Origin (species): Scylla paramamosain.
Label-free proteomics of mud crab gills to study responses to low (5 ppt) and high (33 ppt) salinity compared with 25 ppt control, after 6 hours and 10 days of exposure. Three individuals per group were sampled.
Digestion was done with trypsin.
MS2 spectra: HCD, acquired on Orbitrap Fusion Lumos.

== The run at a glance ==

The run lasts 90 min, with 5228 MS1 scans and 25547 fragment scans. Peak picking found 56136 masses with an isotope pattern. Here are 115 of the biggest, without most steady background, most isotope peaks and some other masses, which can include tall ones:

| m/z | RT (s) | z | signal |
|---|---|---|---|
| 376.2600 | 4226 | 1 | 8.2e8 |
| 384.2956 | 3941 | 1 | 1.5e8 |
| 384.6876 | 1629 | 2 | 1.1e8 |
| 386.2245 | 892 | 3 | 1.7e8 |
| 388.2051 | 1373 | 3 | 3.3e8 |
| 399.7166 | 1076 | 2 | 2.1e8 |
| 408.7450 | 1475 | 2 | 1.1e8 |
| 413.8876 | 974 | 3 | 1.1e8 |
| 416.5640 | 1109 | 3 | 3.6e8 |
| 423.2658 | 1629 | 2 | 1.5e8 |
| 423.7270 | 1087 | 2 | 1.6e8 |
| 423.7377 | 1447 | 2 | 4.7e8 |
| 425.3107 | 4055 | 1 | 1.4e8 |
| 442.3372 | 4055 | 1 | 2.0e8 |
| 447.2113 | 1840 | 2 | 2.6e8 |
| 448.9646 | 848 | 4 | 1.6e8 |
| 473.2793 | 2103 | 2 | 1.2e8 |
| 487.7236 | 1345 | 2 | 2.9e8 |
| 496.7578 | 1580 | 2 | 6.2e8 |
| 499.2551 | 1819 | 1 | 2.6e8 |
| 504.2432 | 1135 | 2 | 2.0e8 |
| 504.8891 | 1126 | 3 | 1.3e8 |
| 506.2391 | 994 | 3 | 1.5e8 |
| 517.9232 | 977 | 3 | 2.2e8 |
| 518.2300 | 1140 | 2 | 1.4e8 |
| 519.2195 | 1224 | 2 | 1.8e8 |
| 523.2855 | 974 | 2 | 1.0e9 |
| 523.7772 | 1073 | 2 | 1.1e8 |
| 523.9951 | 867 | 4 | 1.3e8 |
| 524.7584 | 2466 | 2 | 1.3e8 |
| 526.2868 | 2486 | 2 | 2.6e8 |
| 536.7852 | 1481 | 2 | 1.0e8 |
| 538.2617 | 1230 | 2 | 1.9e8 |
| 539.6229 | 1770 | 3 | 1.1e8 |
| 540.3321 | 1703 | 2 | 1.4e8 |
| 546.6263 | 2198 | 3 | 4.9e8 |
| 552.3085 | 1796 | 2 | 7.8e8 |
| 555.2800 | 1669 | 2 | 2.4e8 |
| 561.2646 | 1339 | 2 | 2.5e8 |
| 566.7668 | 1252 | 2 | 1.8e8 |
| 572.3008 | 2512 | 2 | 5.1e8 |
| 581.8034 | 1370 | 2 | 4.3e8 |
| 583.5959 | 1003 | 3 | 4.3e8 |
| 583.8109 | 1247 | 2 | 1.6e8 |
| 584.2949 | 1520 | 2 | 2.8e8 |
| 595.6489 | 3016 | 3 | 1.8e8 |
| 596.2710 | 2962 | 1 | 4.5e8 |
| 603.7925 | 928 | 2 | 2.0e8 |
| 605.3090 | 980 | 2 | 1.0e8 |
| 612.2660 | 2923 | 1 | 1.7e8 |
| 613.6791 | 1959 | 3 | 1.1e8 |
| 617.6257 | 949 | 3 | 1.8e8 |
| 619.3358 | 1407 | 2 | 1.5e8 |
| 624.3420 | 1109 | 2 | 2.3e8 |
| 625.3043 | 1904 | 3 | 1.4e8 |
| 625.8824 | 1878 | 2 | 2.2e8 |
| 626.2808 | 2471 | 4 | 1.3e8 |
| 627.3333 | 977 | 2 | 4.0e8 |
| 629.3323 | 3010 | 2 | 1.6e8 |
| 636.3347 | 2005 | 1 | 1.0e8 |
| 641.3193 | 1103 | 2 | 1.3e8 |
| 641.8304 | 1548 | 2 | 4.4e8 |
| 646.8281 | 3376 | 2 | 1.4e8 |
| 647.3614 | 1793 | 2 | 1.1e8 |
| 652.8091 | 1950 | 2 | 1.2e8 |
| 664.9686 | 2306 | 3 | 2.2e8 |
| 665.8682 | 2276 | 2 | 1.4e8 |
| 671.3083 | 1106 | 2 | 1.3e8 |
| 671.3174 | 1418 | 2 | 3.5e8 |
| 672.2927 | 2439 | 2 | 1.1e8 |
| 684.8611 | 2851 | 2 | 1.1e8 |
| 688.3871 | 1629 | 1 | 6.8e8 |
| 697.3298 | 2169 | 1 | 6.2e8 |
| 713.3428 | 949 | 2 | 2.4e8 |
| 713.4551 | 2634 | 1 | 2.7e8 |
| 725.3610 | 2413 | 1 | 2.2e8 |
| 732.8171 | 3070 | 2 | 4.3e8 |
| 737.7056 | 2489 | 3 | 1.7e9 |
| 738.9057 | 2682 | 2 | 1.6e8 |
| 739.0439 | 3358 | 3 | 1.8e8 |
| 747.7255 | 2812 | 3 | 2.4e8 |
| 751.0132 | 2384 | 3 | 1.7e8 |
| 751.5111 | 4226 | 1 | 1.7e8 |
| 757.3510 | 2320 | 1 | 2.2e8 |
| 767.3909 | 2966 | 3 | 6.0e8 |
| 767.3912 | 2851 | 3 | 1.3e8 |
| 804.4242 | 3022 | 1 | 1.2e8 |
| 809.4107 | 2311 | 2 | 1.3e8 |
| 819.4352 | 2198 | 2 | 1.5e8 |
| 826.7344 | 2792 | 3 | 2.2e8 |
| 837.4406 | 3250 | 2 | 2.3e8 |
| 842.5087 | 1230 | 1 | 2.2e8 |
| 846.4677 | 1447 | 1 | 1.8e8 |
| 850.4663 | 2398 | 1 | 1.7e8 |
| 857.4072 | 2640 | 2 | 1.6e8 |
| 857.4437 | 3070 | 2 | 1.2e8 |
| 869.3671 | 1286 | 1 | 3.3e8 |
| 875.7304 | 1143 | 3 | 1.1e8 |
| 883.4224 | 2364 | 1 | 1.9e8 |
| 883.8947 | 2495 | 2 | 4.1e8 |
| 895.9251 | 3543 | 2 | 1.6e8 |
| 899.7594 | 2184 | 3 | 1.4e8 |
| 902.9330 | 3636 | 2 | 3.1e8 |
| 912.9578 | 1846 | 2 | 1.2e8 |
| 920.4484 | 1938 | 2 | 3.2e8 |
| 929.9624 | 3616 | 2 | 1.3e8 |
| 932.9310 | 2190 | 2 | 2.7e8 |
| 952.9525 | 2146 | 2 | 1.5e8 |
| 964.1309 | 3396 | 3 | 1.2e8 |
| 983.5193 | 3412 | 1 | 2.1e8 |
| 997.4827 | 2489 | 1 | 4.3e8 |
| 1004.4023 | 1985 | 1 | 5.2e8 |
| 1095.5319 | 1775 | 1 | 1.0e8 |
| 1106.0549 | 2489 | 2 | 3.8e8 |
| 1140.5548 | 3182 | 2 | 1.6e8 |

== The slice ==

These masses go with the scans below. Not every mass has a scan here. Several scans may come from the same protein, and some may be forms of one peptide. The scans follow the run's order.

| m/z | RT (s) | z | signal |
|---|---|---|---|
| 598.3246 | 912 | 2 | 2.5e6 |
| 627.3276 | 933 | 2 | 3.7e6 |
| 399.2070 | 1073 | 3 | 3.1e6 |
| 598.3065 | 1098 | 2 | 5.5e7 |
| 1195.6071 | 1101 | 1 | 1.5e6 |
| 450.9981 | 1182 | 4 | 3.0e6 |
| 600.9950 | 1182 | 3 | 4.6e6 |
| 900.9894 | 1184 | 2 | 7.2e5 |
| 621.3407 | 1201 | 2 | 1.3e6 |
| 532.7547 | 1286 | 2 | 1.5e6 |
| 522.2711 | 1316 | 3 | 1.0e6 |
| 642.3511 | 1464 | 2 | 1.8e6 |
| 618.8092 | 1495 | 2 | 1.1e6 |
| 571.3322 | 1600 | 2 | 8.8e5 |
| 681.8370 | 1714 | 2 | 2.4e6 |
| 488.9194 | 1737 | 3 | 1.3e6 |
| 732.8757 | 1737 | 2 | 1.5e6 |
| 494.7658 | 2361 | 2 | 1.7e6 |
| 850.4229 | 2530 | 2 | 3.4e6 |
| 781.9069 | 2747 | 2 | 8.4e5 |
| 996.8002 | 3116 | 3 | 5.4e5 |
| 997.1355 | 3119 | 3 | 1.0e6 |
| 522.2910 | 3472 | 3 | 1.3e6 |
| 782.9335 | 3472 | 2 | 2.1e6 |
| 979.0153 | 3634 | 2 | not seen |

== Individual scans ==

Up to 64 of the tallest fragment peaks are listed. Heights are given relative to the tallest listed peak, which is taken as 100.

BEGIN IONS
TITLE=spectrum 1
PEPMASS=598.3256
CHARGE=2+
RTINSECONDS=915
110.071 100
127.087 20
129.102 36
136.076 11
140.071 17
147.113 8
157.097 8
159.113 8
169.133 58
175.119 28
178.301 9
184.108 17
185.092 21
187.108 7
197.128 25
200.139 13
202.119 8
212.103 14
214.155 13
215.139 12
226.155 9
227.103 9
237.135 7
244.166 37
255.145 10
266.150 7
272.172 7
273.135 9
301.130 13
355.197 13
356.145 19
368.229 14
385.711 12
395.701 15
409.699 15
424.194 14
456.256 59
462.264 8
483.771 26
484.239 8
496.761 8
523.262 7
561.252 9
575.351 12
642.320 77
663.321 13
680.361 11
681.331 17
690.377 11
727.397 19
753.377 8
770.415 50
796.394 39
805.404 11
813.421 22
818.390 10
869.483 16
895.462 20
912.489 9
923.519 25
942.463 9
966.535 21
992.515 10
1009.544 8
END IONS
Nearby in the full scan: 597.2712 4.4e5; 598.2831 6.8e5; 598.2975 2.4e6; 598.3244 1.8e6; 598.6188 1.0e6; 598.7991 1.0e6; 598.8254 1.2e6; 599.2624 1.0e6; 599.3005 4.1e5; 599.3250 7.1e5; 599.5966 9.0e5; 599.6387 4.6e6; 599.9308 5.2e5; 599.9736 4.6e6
Assignments: 175.119 -> y1 +R | 272.172 -> y2 +P | 456.256 -> y4 +PS | 642.320 -> y6 +GE | 770.415 -> y7 +K | 385.711 -> y7(2+) | 869.483 -> y8 +V | 966.535 -> y9 +P | 483.771 -> y9(2+) | 255.145 -> y2-NH3 | 212.103 -> b2-H2O | 202.119 -> a2
Suggested sequence: (+43.01)-VSPVKGEPSPR (prob. 60%); VSPVK(+43.01)GEPSPR (prob. 20%); anything else (prob. 20%)
From: Microtubule-actin cross-linking factor 1 (O3P69_011965, A0AAW0SK90), if the peptide is right

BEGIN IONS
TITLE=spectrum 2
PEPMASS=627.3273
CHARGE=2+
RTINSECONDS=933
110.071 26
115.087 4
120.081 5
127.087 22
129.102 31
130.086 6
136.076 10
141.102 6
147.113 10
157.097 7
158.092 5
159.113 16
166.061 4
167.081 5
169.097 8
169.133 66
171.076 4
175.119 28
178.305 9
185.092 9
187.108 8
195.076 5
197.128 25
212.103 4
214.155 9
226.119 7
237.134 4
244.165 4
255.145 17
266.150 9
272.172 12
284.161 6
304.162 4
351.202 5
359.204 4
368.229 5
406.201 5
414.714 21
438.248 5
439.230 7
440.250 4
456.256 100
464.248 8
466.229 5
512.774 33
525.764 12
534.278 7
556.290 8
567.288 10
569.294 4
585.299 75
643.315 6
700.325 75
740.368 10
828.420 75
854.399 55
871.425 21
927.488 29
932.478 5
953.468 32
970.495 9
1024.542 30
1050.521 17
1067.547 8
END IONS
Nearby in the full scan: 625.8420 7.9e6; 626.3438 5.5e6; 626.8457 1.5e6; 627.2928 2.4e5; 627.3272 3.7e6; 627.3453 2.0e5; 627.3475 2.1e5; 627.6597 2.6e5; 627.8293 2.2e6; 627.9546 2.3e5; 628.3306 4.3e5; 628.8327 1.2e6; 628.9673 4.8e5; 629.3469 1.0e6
Assignments: 175.119 -> y1 +R | 272.172 -> y2 +P | 359.204 -> y3 +S | 456.256 -> y4 +P | 585.299 -> y5 +E | 700.325 -> y6 +D | 828.420 -> y7 +K | 414.714 -> y7(2+) | 927.488 -> y8 +V | 464.248 -> y8(2+) | 1024.542 -> y9 +P | 512.774 -> y9(2+) | 556.290 -> y10(2+) +S | 158.092 -> y1-NH3 | 255.145 -> y2-NH3 | 438.248 -> y4-H2O | 439.230 -> y4-NH3 | 567.288 -> y5-H2O | 406.201 -> y7-NH3(2+) | 212.103 -> b2-H2O | 115.087 -> a1 | 157.097 -> int SP-CO | 167.081 -> int SP-H2O | 169.133 -> int PV-CO | 185.092 -> int SP | 197.128 -> int PV | 266.150 -> int SPV-H2O | 284.161 -> int SPV | 440.250 -> int PVKD | 569.294 -> int PVKDE
Suggested sequence: (+43.01)-VSPVKDEPSPR (prob. 55%); VSPVK(+43.01)DEPSPR (prob. 35%)
From: Microtubule-actin cross-linking factor 1 (O3P69_011965, A0AAW0SK90)

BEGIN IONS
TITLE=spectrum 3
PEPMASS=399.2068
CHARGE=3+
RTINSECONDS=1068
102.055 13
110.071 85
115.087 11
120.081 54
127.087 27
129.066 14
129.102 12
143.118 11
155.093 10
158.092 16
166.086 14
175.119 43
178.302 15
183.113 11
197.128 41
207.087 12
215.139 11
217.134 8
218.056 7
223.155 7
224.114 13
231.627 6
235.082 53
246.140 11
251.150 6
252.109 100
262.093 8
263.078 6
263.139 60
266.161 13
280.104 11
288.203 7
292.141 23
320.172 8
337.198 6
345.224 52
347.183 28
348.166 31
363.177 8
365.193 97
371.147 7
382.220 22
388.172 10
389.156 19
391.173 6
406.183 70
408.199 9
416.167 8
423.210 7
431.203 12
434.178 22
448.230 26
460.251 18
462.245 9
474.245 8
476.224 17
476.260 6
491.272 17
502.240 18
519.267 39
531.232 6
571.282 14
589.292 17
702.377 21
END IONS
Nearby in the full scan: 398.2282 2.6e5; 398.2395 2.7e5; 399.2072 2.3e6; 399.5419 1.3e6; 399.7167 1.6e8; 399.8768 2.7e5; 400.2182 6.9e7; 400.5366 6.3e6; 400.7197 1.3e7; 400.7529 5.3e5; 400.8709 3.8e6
Assignments: 175.119 -> y1 +R | 288.203 -> y2 +L | 345.224 -> y3 +G | 460.251 -> y4 +D | 589.292 -> y5 +E | 702.377 -> y6 +L | 158.092 -> y1-NH3 | 571.282 -> y5-H2O | 476.224 -> b4-H2O | 502.240 -> b9-H2O(2+) | 102.055 -> a1 | 215.139 -> a2 | 365.193 -> int INH | 110.071 -> imm. H
Suggested sequence: EINHLEDGLR (prob. 99%)
From: Microtubule-actin cross-linking factor 1 (O3P69_011965, A0AAW0SK90)

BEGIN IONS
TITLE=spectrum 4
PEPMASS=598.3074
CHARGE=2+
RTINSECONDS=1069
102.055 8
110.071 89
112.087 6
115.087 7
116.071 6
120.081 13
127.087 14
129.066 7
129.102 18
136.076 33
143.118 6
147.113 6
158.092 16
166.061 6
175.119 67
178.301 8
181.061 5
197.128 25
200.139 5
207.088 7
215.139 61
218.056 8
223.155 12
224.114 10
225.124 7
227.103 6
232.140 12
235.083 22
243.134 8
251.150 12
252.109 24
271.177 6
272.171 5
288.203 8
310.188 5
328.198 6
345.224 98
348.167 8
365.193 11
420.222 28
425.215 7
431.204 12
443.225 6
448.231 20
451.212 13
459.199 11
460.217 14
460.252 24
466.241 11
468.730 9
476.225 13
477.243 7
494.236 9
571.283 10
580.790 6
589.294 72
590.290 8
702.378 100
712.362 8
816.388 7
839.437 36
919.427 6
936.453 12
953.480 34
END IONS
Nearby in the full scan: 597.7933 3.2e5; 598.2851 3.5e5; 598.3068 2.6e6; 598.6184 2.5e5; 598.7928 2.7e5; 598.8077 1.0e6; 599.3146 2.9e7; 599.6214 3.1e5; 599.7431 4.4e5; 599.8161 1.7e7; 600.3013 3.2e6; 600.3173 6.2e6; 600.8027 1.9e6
Same neutral mass as scan 3, at another charge and at about the same time. Shared peaks include scan 3's y1, y2, y3, y4, y5 and y6.
Assignments: 175.119 -> y1 +R | 288.203 -> y2 +L | 345.224 -> y3 +G | 460.252 -> y4 +D | 589.294 -> y5 +E | 702.378 -> y6 +L | 839.437 -> y7 +H | 420.222 -> y7(2+) | 953.480 -> y8 +N | 477.243 -> y8(2+) | 243.134 -> b2 +EI | 494.236 -> b4 +NH | 158.092 -> y1-NH3 | 271.177 -> y2-NH3 | 328.198 -> y3-NH3 | 443.225 -> y4-NH3 | 571.283 -> y5-H2O | 936.453 -> y8-NH3 | 468.730 -> y8-NH3(2+) | 225.124 -> b2-H2O | 476.225 -> b4-H2O | 590.290 -> b5-NH3 | 102.055 -> a1 | 215.139 -> a2 | 466.241 -> a4 | 223.155 -> int HL-CO | 224.114 -> int NH-CO | 251.150 -> int HL | 252.109 -> int NH | 365.193 -> int INH | 110.071 -> imm. H | 112.087 -> imm. R-NH3
Suggested sequence: EINHLEDGLR (prob. 99%)
From: Microtubule-actin cross-linking factor 1 (O3P69_011965, A0AAW0SK90)

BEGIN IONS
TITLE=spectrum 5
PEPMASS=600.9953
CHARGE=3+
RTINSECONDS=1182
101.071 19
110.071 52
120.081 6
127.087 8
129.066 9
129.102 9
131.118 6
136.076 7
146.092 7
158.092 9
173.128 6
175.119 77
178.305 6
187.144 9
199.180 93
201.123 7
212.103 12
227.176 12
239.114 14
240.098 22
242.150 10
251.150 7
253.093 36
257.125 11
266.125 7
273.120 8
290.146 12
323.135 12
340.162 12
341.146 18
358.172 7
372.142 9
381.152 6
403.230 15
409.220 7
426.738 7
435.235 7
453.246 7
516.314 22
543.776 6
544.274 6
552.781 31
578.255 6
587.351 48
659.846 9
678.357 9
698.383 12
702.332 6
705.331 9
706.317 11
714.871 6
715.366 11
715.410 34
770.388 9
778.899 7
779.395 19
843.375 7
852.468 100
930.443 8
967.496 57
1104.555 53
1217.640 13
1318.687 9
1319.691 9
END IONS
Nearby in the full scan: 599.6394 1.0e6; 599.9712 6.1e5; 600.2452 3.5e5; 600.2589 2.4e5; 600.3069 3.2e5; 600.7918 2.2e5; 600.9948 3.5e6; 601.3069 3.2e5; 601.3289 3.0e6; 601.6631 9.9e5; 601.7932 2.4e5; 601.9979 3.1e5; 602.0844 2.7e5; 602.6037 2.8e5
Assignments: 175.119 -> y1 +R | 290.146 -> y2 +D | 403.230 -> y3 +I | 516.314 -> y4 +L | 587.351 -> y5 +A | 715.410 -> y6 +Q | 852.468 -> y7 +H | 426.738 -> y7(2+) | 967.496 -> y8 +D | 1104.555 -> y9 +H | 552.781 -> y9(2+) | 1217.640 -> y10 +I | 1318.687 -> y11 +T | 659.846 -> y11(2+) | 227.176 -> b2 +LI | 158.092 -> y1-NH3 | 273.120 -> y2-NH3 | 698.383 -> y6-NH3 | 543.776 -> y9-H2O(2+) | 714.871 -> y12-H2O(2+) | 715.366 -> y12-NH3(2+) | 778.899 -> y13-H2O(2+) | 779.395 -> y13-NH3(2+) | 199.180 -> a2 | 242.150 -> int IQ | 251.150 -> int IH | 253.093 -> int HD | 257.125 -> int QQ | 266.125 -> int HQ | 340.162 -> int QQT-H2O | 358.172 -> int QQT | 381.152 -> int DHQ | 101.071 -> imm. Q | 110.071 -> imm. H | 544.274 -> y9-H2O(2+) iso1 | 1319.691 -> y11 iso1
Suggested sequence: LIQQTIHDHQALIDR (prob. 99%)
From: Microtubule-actin cross-linking factor 1 (O3P69_011965, A0AAW0SK90)

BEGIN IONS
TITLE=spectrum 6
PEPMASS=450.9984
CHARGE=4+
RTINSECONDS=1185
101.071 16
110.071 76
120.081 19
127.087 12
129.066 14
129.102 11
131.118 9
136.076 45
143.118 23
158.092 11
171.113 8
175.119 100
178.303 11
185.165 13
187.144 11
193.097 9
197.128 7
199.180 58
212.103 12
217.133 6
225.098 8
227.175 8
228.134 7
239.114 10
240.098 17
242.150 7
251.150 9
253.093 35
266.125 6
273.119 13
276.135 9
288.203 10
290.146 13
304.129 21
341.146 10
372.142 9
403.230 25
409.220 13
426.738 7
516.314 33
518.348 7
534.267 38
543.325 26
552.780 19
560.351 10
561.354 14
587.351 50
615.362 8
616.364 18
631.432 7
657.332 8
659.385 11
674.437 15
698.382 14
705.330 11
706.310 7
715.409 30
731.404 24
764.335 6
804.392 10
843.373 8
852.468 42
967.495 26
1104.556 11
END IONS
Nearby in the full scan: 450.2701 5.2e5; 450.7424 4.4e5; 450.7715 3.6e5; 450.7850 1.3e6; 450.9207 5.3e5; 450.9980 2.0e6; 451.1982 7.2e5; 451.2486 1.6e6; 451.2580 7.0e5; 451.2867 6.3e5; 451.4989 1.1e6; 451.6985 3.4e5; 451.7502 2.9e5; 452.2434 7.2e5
Same neutral mass as scan 5, at another charge and at about the same time. Shared peaks include that scan's y4, y5, y6, y7, y7(2+), y8, y9 and y9(2+).
Assignments: 175.119 -> y1 +R | 290.146 -> y2 +D | 403.230 -> y3 +I | 516.314 -> y4 +L | 587.351 -> y5 +A | 715.409 -> y6 +Q | 852.468 -> y7 +H | 426.738 -> y7(2+) | 967.495 -> y8 +D | 1104.556 -> y9 +H | 552.780 -> y9(2+) | 227.175 -> b2 +LI | 158.092 -> y1-NH3 | 273.119 -> y2-NH3 | 698.382 -> y6-NH3 | 199.180 -> a2 | 225.098 -> int HD-CO | 242.150 -> int IQ | 251.150 -> int IH | 253.093 -> int HD | 266.125 -> int HQ | 101.071 -> imm. Q | 110.071 -> imm. H
Suggested sequence: LIQQTIHDHQALIDR (prob. 99%)
From: Microtubule-actin cross-linking factor 1 (O3P69_011965, A0AAW0SK90)

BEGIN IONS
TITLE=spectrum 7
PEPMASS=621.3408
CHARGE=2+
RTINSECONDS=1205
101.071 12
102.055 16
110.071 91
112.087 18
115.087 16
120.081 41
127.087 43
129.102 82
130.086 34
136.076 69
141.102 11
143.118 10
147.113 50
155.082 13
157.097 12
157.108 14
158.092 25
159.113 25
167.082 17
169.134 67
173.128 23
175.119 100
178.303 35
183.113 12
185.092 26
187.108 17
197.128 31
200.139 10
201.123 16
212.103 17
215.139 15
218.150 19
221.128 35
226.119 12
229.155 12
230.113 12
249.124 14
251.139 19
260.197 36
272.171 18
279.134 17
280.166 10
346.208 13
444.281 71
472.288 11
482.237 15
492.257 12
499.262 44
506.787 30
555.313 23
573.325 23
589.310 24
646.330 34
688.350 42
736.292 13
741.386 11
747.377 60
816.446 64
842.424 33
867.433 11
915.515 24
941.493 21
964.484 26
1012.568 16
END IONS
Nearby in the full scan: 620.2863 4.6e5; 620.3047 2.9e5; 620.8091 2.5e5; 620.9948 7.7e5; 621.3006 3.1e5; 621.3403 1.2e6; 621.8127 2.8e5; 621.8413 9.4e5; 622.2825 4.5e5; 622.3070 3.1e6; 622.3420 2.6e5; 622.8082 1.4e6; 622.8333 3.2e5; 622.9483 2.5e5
Assignments: none
Suggested sequence: none found

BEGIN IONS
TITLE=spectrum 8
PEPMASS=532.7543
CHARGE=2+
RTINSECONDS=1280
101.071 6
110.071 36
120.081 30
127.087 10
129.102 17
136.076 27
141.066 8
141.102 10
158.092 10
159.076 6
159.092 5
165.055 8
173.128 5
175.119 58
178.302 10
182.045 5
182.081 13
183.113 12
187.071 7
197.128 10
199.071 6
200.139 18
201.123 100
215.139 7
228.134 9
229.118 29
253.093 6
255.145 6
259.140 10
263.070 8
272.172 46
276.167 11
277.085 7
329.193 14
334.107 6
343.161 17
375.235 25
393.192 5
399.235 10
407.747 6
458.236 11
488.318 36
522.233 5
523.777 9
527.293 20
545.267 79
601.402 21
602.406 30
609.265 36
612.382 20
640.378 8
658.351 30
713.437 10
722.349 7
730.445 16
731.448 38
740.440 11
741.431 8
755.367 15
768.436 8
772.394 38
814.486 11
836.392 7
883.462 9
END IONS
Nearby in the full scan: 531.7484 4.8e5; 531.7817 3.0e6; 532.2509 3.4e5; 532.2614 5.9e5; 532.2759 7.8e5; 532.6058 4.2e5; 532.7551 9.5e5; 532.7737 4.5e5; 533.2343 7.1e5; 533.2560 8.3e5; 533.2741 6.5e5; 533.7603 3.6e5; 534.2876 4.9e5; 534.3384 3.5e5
Assignments: 175.119 -> y1 +R | 393.192 -> y3 +AM(+15.99) | 522.233 -> y4 +E | 609.265 -> y5 +S | 722.349 -> y6 +I | 836.392 -> y7 +N | 229.118 -> b2 +DL | 343.161 -> b3 +N | 158.092 -> y1-NH3 | 329.193 -> y3-CH4SO | 458.236 -> y4-CH4SO | 545.267 -> y5-CH4SO | 658.351 -> y6-CH4SO | 772.394 -> y7-CH4SO | 201.123 -> a2
Suggested sequence: DLNISEAM(+15.99)R (prob. 99%)
From: Microtubule-actin cross-linking factor 1 (O3P69_011965, A0AAW0SK90)
Probably co-isolated: ADM(+15.99)ELIVTR (2+), giving 187.071 -> b2 | 276.167 -> y2 | 334.107 -> b3 | 375.235 -> y3 | 488.318 -> y4 | 601.402 -> y5 | 730.445 -> y6

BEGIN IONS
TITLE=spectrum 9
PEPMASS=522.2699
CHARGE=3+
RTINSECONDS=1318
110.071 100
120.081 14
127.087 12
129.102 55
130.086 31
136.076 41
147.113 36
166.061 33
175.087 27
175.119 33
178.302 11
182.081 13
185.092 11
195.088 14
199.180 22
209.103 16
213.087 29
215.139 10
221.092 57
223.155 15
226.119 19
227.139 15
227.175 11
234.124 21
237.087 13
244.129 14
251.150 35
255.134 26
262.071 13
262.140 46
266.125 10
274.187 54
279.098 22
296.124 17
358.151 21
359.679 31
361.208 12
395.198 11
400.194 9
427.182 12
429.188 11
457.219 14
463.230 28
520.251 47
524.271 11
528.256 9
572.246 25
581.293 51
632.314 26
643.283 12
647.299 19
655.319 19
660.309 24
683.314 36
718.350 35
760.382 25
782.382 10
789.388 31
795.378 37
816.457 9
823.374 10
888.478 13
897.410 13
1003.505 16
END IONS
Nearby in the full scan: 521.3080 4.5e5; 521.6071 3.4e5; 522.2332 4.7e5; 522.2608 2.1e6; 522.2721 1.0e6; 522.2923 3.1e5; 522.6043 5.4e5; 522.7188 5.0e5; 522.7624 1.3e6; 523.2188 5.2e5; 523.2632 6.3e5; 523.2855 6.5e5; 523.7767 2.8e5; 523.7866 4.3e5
Assignments: 175.119 -> y1 +R | 274.187 -> y2 +V | 647.299 -> y5 +EED | 760.382 -> y6 +L | 888.478 -> y7 +K | 1003.505 -> y8 +D | 251.150 -> b2 +IH | 463.230 -> b4 +PD | 223.155 -> a2 | 427.182 -> int PDVD | 110.071 -> imm. H
Suggested sequence: IHPDVDKLEEDVR (prob. 99%)
From: Microtubule-actin cross-linking factor 1 (O3P69_011965, A0AAW0SK90)

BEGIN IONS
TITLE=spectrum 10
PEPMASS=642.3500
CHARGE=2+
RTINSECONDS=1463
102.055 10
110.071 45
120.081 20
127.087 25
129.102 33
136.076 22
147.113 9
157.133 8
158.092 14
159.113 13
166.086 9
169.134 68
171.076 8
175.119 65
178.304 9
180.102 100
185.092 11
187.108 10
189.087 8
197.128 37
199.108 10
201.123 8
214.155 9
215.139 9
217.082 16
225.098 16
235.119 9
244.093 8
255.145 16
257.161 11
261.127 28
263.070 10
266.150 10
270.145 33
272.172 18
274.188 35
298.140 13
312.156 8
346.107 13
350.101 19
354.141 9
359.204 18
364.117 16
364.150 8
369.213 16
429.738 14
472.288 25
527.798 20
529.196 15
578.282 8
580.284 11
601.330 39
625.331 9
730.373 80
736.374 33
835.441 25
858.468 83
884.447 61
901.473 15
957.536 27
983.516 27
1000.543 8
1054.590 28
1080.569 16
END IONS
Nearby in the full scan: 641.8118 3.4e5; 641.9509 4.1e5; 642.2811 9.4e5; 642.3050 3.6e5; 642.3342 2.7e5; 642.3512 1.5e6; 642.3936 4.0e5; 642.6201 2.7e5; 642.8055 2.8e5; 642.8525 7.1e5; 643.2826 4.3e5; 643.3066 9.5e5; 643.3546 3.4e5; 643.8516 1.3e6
Assignments: none
Suggested sequence: unknown

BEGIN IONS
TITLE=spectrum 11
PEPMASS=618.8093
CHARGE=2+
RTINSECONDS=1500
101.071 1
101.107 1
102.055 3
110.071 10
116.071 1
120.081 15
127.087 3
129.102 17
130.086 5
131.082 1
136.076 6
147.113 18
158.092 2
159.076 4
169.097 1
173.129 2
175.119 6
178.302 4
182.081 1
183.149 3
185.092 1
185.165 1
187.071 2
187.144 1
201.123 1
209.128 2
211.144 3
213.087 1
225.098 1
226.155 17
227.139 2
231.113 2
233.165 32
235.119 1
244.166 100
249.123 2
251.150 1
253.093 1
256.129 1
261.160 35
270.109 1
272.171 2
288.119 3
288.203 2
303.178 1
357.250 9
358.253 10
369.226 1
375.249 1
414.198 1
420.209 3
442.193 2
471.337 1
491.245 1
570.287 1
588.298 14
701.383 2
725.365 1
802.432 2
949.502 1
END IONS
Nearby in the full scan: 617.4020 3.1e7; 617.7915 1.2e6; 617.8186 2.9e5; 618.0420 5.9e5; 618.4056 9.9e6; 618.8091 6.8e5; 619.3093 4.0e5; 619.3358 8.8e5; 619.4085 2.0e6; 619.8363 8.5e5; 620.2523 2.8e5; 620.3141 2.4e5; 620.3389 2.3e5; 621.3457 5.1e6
Assignments: 147.113 -> y1 +K | 420.209 -> y4 +SGE | 491.245 -> y5 +A | 588.298 -> y6 +P | 701.383 -> y7 +I | 802.432 -> y8 +T | 949.502 -> y9 +F | 159.076 -> b2 +TG | 288.119 -> b3 +E | 129.102 -> y1-H2O | 130.086 -> y1-NH3 | 570.287 -> y6-H2O | 270.109 -> b3-H2O | 131.082 -> a2 | 101.107 -> imm. K | 102.055 -> imm. E | 120.081 -> imm. F
Suggested sequence: TGEFTIPASGEK (prob. 99%)
From: Microtubule-actin cross-linking factor 1 (O3P69_011965, A0AAW0SK90)

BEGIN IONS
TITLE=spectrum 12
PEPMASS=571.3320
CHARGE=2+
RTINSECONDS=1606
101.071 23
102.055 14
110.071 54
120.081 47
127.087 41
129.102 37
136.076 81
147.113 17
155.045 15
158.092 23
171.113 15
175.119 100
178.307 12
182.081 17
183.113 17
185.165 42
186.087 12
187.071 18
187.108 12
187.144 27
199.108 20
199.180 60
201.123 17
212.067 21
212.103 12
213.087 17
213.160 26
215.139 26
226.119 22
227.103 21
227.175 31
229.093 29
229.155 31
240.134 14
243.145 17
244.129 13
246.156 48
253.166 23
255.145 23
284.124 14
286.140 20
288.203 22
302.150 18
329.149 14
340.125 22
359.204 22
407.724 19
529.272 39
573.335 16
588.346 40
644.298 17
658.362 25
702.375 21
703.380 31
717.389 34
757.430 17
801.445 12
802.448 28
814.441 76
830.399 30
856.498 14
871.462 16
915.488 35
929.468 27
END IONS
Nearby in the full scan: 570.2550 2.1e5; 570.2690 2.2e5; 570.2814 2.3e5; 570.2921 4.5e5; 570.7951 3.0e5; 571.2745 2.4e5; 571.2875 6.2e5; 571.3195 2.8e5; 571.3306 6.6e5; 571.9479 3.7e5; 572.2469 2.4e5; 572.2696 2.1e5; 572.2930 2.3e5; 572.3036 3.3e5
Assignments: 175.119 -> y1 +R | 288.203 -> y2 +L | 588.346 -> y6 | 717.389 -> y7 +E | 814.441 -> y8 +P | 407.724 -> y8(2+) | 915.488 -> y9 +T | 227.175 -> b2 +II | 158.092 -> y1-NH3 | 199.180 -> a2 | 226.119 -> int AAT-H2O | 244.129 -> int AAT | 284.124 -> int PEG | 102.055 -> imm. E
Suggested sequence: IITPEGAATLR (prob. 90%)
From: Microtubule-actin cross-linking factor 1 (O3P69_011965, A0AAW0SK90)

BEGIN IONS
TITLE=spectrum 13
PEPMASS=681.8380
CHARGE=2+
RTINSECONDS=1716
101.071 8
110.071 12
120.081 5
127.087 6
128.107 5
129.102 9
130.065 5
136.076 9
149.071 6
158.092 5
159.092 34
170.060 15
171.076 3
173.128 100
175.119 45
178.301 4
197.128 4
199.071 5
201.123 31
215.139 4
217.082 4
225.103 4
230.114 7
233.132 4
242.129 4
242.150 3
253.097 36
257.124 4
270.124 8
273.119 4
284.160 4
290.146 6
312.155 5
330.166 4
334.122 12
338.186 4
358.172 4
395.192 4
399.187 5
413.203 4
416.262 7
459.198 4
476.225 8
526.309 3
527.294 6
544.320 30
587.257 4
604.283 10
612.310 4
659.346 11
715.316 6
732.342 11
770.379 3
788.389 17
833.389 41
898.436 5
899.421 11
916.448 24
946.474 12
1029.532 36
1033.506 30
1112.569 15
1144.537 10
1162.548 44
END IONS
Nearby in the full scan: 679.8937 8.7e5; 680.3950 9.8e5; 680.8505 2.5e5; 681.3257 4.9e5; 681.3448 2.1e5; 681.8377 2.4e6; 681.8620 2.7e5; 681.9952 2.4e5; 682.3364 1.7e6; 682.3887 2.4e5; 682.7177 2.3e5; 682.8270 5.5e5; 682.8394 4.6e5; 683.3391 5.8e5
Assignments: 175.119 -> y1 +R | 290.146 -> y2 +D | 476.225 -> y3 +W | 604.283 -> y4 +Q | 732.342 -> y5 +Q | 833.389 -> y6 +T | 946.474 -> y7 +I | 1033.506 -> y8 +S | 1162.548 -> y9 +E | 201.123 -> b2 +TV | 330.166 -> b3 +E | 158.092 -> y1-NH3 | 273.119 -> y2-NH3 | 459.198 -> y3-NH3 | 587.257 -> y4-NH3 | 715.316 -> y5-NH3 | 1144.537 -> y9-H2O | 312.155 -> b3-H2O | 399.187 -> b4-H2O | 173.128 -> a2 | 197.128 -> int IT-H2O | 199.071 -> int ES-H2O | 215.139 -> int IT | 217.082 -> int ES | 230.114 -> int TQ | 257.124 -> int QQ | 358.172 -> int TQQ | 101.071 -> imm. Q | 159.092 -> imm. W
Suggested sequence: TVESITQQWDR (prob. 99%)
From: Microtubule-actin cross-linking factor 1 (O3P69_011965, A0AAW0SK90)

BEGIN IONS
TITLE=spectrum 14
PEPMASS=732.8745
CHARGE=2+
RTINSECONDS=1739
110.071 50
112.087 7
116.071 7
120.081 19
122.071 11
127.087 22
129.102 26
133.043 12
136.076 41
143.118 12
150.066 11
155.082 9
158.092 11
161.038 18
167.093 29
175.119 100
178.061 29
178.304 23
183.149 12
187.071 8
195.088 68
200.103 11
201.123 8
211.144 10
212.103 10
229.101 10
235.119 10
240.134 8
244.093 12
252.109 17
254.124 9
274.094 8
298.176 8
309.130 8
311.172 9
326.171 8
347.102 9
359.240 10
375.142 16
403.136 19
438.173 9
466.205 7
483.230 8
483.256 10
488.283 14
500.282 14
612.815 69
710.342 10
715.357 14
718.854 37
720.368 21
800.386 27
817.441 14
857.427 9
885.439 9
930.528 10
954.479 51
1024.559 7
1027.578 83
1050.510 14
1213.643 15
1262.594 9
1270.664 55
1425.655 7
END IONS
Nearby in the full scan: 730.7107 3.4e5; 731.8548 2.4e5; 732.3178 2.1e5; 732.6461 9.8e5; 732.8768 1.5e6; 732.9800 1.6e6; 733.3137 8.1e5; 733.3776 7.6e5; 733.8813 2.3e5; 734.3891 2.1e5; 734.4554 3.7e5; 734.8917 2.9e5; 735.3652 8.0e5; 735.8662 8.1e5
Assignments: 175.119 -> y1 +R | 359.240 -> y3 +AL | 488.283 -> y4 +E | 817.441 -> y7 +SLE | 930.528 -> y8 +L | 1027.578 -> y9 +P | 1213.643 -> y11 +GE | 1270.664 -> y12 +G | 195.088 -> b2 +GH | 252.109 -> b3 +G | 309.130 -> b4 +G | 438.173 -> b5 +E | 158.092 -> y1-NH3 | 167.093 -> a2 | 244.093 -> int GGE | 298.176 -> int PLS | 110.071 -> imm. H | 112.087 -> imm. R-NH3
Suggested sequence: GHGGEPLSLEEALR (prob. 99%)
From: Microtubule-actin cross-linking factor 1 (O3P69_011965, A0AAW0SK90)

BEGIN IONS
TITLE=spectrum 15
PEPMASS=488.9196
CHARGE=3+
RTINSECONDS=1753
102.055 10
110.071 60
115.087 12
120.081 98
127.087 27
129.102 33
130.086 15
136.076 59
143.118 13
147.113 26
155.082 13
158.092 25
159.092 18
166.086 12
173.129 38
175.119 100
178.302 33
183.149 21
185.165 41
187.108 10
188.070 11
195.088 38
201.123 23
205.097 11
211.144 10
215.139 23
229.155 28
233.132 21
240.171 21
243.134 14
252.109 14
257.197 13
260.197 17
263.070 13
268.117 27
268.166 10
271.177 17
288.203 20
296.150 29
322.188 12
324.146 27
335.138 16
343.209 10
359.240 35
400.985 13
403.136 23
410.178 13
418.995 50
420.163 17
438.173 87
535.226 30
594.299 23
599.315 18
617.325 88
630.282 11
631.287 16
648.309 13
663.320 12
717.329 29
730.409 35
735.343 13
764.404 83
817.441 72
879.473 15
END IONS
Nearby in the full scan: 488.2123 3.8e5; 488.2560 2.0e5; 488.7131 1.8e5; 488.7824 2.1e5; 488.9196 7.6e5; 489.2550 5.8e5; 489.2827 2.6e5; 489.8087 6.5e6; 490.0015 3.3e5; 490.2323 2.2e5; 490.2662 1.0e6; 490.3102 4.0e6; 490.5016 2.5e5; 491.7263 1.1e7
Same neutral mass as scan 14, at another charge and at about the same time. Recurring here: that scan's b2, b3, b5, y1, y3 and y7.
Assignments: 175.119 -> y1 +R | 288.203 -> y2 +L | 359.240 -> y3 +A | 617.325 -> y5 +EE | 730.409 -> y6 +L | 817.441 -> y7 +S | 195.088 -> b2 +GH | 252.109 -> b3 +G | 438.173 -> b5 +GE | 535.226 -> b6 +P | 268.117 -> b6(2+) | 648.309 -> b7 +L | 735.343 -> b8 +S | 158.092 -> y1-NH3 | 271.177 -> y2-NH3 | 599.315 -> y5-H2O | 420.163 -> b5-H2O | 717.329 -> b8-H2O | 410.178 -> a5 | 173.129 -> int LS-CO | 183.149 -> int PL-CO | 201.123 -> int LS | 211.144 -> int PL | 215.139 -> int LE-CO | 243.134 -> int LE | 102.055 -> imm. E | 110.071 -> imm. H
Suggested sequence: GHGGEPLSLEEALR (prob. 99%)
From: Microtubule-actin cross-linking factor 1 (O3P69_011965, A0AAW0SK90)

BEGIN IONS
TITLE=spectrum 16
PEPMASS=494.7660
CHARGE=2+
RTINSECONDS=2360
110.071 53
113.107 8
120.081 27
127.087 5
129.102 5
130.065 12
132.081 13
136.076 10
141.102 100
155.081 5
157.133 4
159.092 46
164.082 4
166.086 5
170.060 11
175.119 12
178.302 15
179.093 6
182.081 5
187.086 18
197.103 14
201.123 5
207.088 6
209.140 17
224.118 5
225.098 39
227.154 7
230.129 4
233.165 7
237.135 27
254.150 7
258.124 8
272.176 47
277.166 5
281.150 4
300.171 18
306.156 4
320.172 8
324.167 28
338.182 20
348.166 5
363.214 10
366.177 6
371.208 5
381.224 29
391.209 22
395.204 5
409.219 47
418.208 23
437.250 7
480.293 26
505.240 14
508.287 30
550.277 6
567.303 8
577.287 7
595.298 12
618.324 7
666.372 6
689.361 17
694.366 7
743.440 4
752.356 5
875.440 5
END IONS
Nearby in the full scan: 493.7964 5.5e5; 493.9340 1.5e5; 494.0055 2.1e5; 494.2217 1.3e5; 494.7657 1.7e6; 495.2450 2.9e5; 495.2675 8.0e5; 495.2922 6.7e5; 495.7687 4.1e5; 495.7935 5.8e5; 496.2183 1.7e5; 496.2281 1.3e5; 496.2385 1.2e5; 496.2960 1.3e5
Assignments: 182.081 -> y1 +Y | 281.150 -> y2 +V | 418.208 -> y3 +H | 505.240 -> y4 +S | 618.324 -> y5 +L | 689.361 -> y6 +A | 875.440 -> y7 +W | 300.171 -> b2 +IW | 371.208 -> b3 +A | 272.176 -> a2 | 306.156 -> int SHV-H2O | 320.172 -> int LSH-H2O | 324.167 -> int SHV | 338.182 -> int LSH | 409.219 -> int ALSH | 437.250 -> int LSHV | 110.071 -> imm. H | 136.076 -> imm. Y | 159.092 -> imm. W
Suggested sequence: IWALSHVY (prob. 95%)
From: Microtubule-actin cross-linking factor 1 (O3P69_011965, A0AAW0SK90)

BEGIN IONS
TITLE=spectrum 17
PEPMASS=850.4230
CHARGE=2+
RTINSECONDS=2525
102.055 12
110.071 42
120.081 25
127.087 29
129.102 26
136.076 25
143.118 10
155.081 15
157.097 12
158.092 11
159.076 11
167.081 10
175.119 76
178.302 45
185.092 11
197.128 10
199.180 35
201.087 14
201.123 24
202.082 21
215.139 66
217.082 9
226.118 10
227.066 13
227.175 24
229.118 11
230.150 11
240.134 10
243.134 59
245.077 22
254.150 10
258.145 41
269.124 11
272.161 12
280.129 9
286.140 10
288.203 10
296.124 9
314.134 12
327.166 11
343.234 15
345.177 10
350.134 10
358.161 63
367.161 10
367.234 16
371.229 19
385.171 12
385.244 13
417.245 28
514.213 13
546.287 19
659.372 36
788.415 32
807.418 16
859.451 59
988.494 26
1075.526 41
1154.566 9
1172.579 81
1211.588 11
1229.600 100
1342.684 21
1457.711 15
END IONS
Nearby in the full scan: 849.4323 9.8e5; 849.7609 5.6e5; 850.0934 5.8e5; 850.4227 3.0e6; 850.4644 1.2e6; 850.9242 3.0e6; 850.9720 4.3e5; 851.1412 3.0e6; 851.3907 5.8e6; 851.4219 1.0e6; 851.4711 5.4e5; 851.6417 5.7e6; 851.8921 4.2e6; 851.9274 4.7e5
Assignments: 175.119 -> y1 +R | 417.245 -> y3 +LE | 546.287 -> y4 +E | 659.372 -> y5 +L | 788.415 -> y6 +E | 859.451 -> y7 +A | 988.494 -> y8 +E | 1075.526 -> y9 +S | 1172.579 -> y10 +P | 1229.600 -> y11 +G | 1342.684 -> y12 +L | 1457.711 -> y13 +D | 243.134 -> b2 +IE | 358.161 -> b3 +D | 1154.566 -> b11 | 158.092 -> y1-NH3 | 1211.588 -> y11-H2O | 215.139 -> a2 | 127.087 -> int GP-CO | 155.081 -> int GP | 157.097 -> int PS-CO | 167.081 -> int PS-H2O | 185.092 -> int PS | 201.087 -> int EA | 201.123 -> int DL-CO | 217.082 -> int SE | 227.066 -> int ED-H2O | 229.118 -> int DL | 245.077 -> int ED | 286.140 -> int DLG | 296.124 -> int PSE-H2O | 314.134 -> int PSE | 385.171 -> int PSEA | 514.213 -> int PSEAE | 102.055 -> imm. E
Suggested sequence: IEDLGPSEAELELER (prob. 99%)
From: Microtubule-actin cross-linking factor 1 (O3P69_011965, A0AAW0SK90)

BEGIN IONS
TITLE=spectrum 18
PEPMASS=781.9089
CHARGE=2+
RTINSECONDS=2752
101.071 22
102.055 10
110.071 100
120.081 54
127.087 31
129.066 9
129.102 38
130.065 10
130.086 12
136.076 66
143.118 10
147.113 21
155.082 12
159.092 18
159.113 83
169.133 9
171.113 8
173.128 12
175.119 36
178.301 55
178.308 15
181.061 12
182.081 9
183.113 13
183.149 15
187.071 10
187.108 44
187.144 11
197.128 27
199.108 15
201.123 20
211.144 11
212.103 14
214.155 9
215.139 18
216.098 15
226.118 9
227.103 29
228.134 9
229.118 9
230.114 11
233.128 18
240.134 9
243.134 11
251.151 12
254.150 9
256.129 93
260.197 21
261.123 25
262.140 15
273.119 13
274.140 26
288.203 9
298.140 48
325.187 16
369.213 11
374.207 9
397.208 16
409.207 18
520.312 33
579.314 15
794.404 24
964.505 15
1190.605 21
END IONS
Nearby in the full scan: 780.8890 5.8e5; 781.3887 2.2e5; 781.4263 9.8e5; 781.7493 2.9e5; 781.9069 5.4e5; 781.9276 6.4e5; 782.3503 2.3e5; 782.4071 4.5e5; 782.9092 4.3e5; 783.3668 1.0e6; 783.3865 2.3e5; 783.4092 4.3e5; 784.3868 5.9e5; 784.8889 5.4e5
Assignments: 147.113 -> y1 +K | 262.140 -> y2 +D | 409.207 -> y3 +F | 579.314 -> y5 +GL | 794.404 -> y7 +SQ | 964.505 -> y9 +AV | 1190.605 -> y11 +PE | 187.108 -> b2 +SV | 274.140 -> b3 +S | 129.102 -> y1-H2O | 130.086 -> y1-NH3 | 256.129 -> b3-H2O | 159.113 -> a2 | 273.119 -> int SQG | 298.140 -> int PEA | 397.208 -> int VPEA | 101.071 -> imm. Q | 102.055 -> imm. E | 120.081 -> imm. F
Suggested sequence: SVSVPEAVSQGLFDK (prob. 99%)
From: Microtubule-actin cross-linking factor 1 (O3P69_011965, A0AAW0SK90)

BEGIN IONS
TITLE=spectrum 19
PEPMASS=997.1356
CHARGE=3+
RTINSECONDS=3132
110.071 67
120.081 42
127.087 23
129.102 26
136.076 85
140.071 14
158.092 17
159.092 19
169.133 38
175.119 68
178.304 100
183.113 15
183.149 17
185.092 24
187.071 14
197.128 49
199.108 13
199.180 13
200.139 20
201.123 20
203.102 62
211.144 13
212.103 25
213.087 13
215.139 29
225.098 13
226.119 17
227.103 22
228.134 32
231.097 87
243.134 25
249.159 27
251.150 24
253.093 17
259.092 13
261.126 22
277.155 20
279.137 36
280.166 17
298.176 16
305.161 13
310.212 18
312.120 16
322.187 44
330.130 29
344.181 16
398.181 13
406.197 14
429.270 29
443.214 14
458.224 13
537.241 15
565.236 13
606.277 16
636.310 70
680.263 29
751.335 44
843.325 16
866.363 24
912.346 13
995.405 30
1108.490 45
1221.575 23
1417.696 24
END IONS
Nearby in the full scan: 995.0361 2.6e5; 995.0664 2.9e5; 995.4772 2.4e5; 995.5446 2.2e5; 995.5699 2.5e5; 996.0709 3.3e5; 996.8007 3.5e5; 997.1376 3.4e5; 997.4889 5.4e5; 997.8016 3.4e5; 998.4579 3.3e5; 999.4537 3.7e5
Assignments: 175.119 -> y1 +R | 322.187 -> y2 +F | 226.119 -> y3(2+) +E | 636.310 -> y5 +AN | 751.335 -> y6 +D | 866.363 -> y7 +D | 995.405 -> y8 +E | 1108.490 -> y9 +L | 1221.575 -> y10 +I | 1417.696 -> y12 +PV | 231.097 -> b2 +TE | 344.181 -> b3 +L | 458.224 -> b4 +N | 158.092 -> y1-NH3 | 305.161 -> y2-NH3 | 213.087 -> b2-H2O | 203.102 -> a2 | 169.133 -> int PV-CO | 183.149 -> int LP-CO | 187.071 -> int DA | 197.128 -> int PV | 199.108 -> int PE-CO | 200.139 -> int LN-CO | 211.144 -> int LP | 215.139 -> int EL-CO | 225.098 -> int HD-CO | 227.103 -> int PE | 228.134 -> int LN | 243.134 -> int EL | 253.093 -> int HD | 310.212 -> int PVI | 565.236 -> int PESNH | 680.263 -> int PESNHD | 110.071 -> imm. H | 120.081 -> imm. F | 136.076 -> imm. Y
Suggested sequence: TELNLPESNHDYSAPVILEDDANEFR via the M+1 peak (prob. 98%)
From: Microtubule-actin cross-linking factor 1 (O3P69_011965, A0AAW0SK90)

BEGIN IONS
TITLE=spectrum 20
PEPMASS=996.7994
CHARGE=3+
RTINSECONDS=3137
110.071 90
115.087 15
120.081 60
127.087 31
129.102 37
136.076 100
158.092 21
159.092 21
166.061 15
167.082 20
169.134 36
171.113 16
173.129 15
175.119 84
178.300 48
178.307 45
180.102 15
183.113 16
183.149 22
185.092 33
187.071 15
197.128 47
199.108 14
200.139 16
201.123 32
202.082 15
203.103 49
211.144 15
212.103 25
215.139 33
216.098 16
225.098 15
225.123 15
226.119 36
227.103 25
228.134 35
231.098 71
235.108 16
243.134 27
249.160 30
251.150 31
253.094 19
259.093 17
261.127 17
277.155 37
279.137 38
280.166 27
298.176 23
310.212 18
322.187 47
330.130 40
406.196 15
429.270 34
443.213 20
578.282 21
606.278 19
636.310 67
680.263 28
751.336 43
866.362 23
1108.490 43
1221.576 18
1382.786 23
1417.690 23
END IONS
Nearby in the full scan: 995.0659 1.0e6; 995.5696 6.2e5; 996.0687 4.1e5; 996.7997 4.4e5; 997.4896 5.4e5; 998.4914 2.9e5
Assignments: 175.119 -> y1 +R | 322.187 -> y2 +F | 226.119 -> y3(2+) +E | 636.310 -> y5 +AN | 751.336 -> y6 +D | 866.362 -> y7 +D | 1108.490 -> y9 +LE | 1221.576 -> y10 +I | 1417.690 -> y12 +PV | 231.098 -> b2 +TE | 158.092 -> y1-NH3 | 203.103 -> a2 | 310.212 -> int PVI | 680.263 -> int PESNHD | 110.071 -> imm. H | 120.081 -> imm. F | 136.076 -> imm. Y
Suggested sequence: TELNLPESNHDYSAPVILEDDANEFR (prob. 90%)
From: Microtubule-actin cross-linking factor 1 (O3P69_011965, A0AAW0SK90)

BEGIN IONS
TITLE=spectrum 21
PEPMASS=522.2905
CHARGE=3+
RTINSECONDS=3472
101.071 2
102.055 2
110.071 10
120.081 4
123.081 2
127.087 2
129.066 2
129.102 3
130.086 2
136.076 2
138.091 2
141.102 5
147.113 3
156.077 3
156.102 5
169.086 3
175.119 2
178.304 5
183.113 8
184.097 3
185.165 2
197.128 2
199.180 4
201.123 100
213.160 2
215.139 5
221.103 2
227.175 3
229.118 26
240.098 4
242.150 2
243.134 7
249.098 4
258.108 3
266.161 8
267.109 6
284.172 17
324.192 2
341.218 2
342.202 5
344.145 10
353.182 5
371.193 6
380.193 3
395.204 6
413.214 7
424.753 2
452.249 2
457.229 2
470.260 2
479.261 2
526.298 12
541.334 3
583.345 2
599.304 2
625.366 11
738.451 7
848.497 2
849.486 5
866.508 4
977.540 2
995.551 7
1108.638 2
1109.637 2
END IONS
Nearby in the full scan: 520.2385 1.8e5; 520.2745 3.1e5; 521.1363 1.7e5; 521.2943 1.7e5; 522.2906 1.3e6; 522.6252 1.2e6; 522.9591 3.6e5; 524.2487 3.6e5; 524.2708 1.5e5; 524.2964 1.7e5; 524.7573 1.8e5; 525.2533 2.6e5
Assignments: 147.113 -> y1 +K | 284.172 -> y2 +H | 413.214 -> y3 +E | 526.298 -> y4 +I | 625.366 -> y5 +V | 738.451 -> y6 +L | 866.508 -> y7 +Q | 995.551 -> y8 +E | 1108.638 -> y9 +L | 229.118 -> b2 +DL | 344.145 -> b3 +D | 457.229 -> b4 +L | 129.102 -> y1-H2O | 130.086 -> y1-NH3 | 266.161 -> y2-H2O | 395.204 -> y3-H2O | 848.497 -> y7-H2O | 849.486 -> y7-NH3 | 424.753 -> y7-H2O(2+) | 977.540 -> y8-H2O | 201.123 -> a2 | 185.165 -> int LV-CO | 199.180 -> int LL-CO | 213.160 -> int LV | 215.139 -> int LE-CO | 227.175 -> int LL | 240.098 -> int EQ-H2O | 242.150 -> int QL | 243.134 -> int LE | 249.098 -> int EH-H2O | 258.108 -> int EQ | 267.109 -> int EH | 341.218 -> int QLV | 342.202 -> int LDL | 353.182 -> int LEQ-H2O | 371.193 -> int LEQ | 380.193 -> int IEH | 470.260 -> int EQLV | 479.261 -> int VIEH | 101.071 -> imm. Q | 102.055 -> imm. E | 110.071 -> imm. H | 1109.637 -> y9 iso1
Suggested sequence: DLDLLEQLVIEHK (prob. 99%)
From: Microtubule-actin cross-linking factor 1 (O3P69_011965, A0AAW0SK90)

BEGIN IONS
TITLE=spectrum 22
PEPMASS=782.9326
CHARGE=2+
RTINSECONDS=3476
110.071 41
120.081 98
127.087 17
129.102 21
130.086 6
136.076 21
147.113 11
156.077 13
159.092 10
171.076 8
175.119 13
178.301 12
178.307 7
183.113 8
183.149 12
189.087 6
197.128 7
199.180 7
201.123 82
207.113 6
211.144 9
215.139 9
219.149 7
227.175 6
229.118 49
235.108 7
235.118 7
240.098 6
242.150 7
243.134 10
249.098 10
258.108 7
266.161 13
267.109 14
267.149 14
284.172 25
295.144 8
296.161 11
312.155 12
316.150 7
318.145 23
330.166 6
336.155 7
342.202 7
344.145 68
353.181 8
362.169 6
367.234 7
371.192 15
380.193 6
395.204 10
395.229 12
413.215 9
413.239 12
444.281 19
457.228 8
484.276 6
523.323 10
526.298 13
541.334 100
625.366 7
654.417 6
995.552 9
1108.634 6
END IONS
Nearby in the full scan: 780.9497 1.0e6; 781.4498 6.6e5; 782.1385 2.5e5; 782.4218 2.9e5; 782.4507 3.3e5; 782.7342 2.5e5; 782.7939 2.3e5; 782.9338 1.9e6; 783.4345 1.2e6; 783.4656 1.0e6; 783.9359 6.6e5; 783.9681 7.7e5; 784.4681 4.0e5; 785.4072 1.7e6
Same neutral mass as scan 21, in a different charge state and at about the same time. The peaks in common include scan 21's b4, y1, y2, y3, y4, y5, y8 and y9.
Assignments: 147.113 -> y1 +K | 284.172 -> y2 +H | 413.215 -> y3 +E | 526.298 -> y4 +I | 625.366 -> y5 +V | 995.552 -> y8 +EQL | 1108.634 -> y9 +L | 229.118 -> b2 +DL | 344.145 -> b3 +D | 457.228 -> b4 +L | 129.102 -> y1-H2O | 130.086 -> y1-NH3 | 266.161 -> y2-H2O | 395.204 -> y3-H2O | 201.123 -> a2 | 316.150 -> a3 | 342.202 -> int LDL | 353.181 -> int LEQ-H2O | 371.192 -> int LEQ | 380.193 -> int IEH | 484.276 -> int LLEQ | 110.071 -> imm. H
Suggested sequence: DLDLLEQLVIEHK (prob. 99%)
From: Microtubule-actin cross-linking factor 1 (O3P69_011965, A0AAW0SK90)

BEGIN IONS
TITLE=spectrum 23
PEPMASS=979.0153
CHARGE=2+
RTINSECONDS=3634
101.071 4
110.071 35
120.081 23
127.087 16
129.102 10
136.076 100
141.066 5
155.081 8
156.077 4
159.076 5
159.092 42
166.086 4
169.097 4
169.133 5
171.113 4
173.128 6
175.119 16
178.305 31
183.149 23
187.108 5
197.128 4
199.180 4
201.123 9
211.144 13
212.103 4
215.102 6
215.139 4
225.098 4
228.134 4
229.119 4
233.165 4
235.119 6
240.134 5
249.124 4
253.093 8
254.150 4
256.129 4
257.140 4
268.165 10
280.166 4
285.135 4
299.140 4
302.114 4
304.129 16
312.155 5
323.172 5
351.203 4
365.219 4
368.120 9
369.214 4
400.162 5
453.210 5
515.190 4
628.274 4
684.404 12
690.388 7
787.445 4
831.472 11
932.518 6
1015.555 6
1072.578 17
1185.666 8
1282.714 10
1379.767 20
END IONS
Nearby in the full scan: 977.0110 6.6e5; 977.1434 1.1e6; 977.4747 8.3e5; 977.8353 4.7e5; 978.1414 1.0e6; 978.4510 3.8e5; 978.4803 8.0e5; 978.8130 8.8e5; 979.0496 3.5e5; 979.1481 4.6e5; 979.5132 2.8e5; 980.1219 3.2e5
Assignments: 175.119 -> y1 +R | 684.404 -> y6 | 831.472 -> y7 +F | 932.518 -> y8 +T | 215.102 -> b2 +VD | 1015.555 -> y9-CH4SO | 1072.578 -> y10-CH4SO | 1185.666 -> y11-CH4SO | 1282.714 -> y12-CH4SO | 1379.767 -> y13-CH4SO | 187.108 -> a2 | 120.081 -> imm. F | 159.092 -> imm. W
Suggested sequence: VDWLPPLGM(+15.99)TFPVALER (prob. 60%); anything else (prob. 40%)
From: Microtubule-actin cross-linking factor 1 (O3P69_011965, A0AAW0SK90), if the peptide is right

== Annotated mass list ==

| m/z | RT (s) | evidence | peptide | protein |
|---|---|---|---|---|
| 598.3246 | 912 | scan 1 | (+43.01)-VSPVKGEPSPR (uncertain) | Microtubule-actin cross-linking factor 1 (A0AAW0SK90), if the peptide is right |
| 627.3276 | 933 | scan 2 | (+43.01)-VSPVKDEPSPR (site uncertain) | Microtubule-actin cross-linking factor 1 (A0AAW0SK90) |
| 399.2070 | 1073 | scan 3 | EINHLEDGLR | Microtubule-actin cross-linking factor 1 (A0AAW0SK90) |
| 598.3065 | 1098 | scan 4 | EINHLEDGLR | Microtubule-actin cross-linking factor 1 (A0AAW0SK90) |
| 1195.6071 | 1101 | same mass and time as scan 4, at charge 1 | EINHLEDGLR | Microtubule-actin cross-linking factor 1 (A0AAW0SK90) |
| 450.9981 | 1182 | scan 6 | LIQQTIHDHQALIDR | Microtubule-actin cross-linking factor 1 (A0AAW0SK90) |
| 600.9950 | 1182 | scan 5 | LIQQTIHDHQALIDR | Microtubule-actin cross-linking factor 1 (A0AAW0SK90) |
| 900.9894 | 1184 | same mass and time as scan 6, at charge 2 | LIQQTIHDHQALIDR | Microtubule-actin cross-linking factor 1 (A0AAW0SK90) |
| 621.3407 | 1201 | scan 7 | not assigned | - |
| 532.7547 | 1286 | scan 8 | DLNISEAM(+15.99)R | Microtubule-actin cross-linking factor 1 (A0AAW0SK90) |
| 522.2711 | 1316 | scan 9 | IHPDVDKLEEDVR | Microtubule-actin cross-linking factor 1 (A0AAW0SK90) |
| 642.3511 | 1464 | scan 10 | not assigned | - |
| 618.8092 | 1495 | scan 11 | TGEFTIPASGEK | Microtubule-actin cross-linking factor 1 (A0AAW0SK90) |
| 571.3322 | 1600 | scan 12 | IITPEGAATLR | Microtubule-actin cross-linking factor 1 (A0AAW0SK90) |
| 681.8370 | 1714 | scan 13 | TVESITQQWDR | Microtubule-actin cross-linking factor 1 (A0AAW0SK90) |
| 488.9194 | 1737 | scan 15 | GHGGEPLSLEEALR | Microtubule-actin cross-linking factor 1 (A0AAW0SK90) |
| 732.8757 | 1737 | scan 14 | GHGGEPLSLEEALR | Microtubule-actin cross-linking factor 1 (A0AAW0SK90) |
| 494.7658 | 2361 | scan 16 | IWALSHVY | Microtubule-actin cross-linking factor 1 (A0AAW0SK90) |
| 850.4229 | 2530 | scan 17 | IEDLGPSEAELELER | Microtubule-actin cross-linking factor 1 (A0AAW0SK90) |
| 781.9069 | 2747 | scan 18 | SVSVPEAVSQGLFDK | Microtubule-actin cross-linking factor 1 (A0AAW0SK90) |
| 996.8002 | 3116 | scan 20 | TELNLPESNHDYSAPVILEDDANEFR | Microtubule-actin cross-linking factor 1 (A0AAW0SK90) |
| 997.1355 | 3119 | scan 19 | TELNLPESNHDYSAPVILEDDANEFR via the M+1 peak | Microtubule-actin cross-linking factor 1 (A0AAW0SK90) |
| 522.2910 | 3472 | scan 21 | DLDLLEQLVIEHK | Microtubule-actin cross-linking factor 1 (A0AAW0SK90) |
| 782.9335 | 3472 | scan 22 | DLDLLEQLVIEHK | Microtubule-actin cross-linking factor 1 (A0AAW0SK90) |
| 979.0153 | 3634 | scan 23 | VDWLPPLGM(+15.99)TFPVALER (uncertain) | Microtubule-actin cross-linking factor 1 (A0AAW0SK90), if the peptide is right |

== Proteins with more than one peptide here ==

- Scans 2, 3, 4, 5, 6, 8, 9, 11, 12, 13, 14, 15, 16, 17, 18, 19, 20, 21 and 22: 14 peptides of Microtubule-actin cross-linking factor 1 (O3P69_011965, A0AAW0SK90). These scans cover residues 133-145, 178-196, 246-260, 281-293, 333-342, 346-360, 480-505, 719-730, 1060-1070, 1625-1633, 1892-1902, 2441-2454 and 2499-2513 of its 4751 residues. Scans 1 and 23 may belong here too.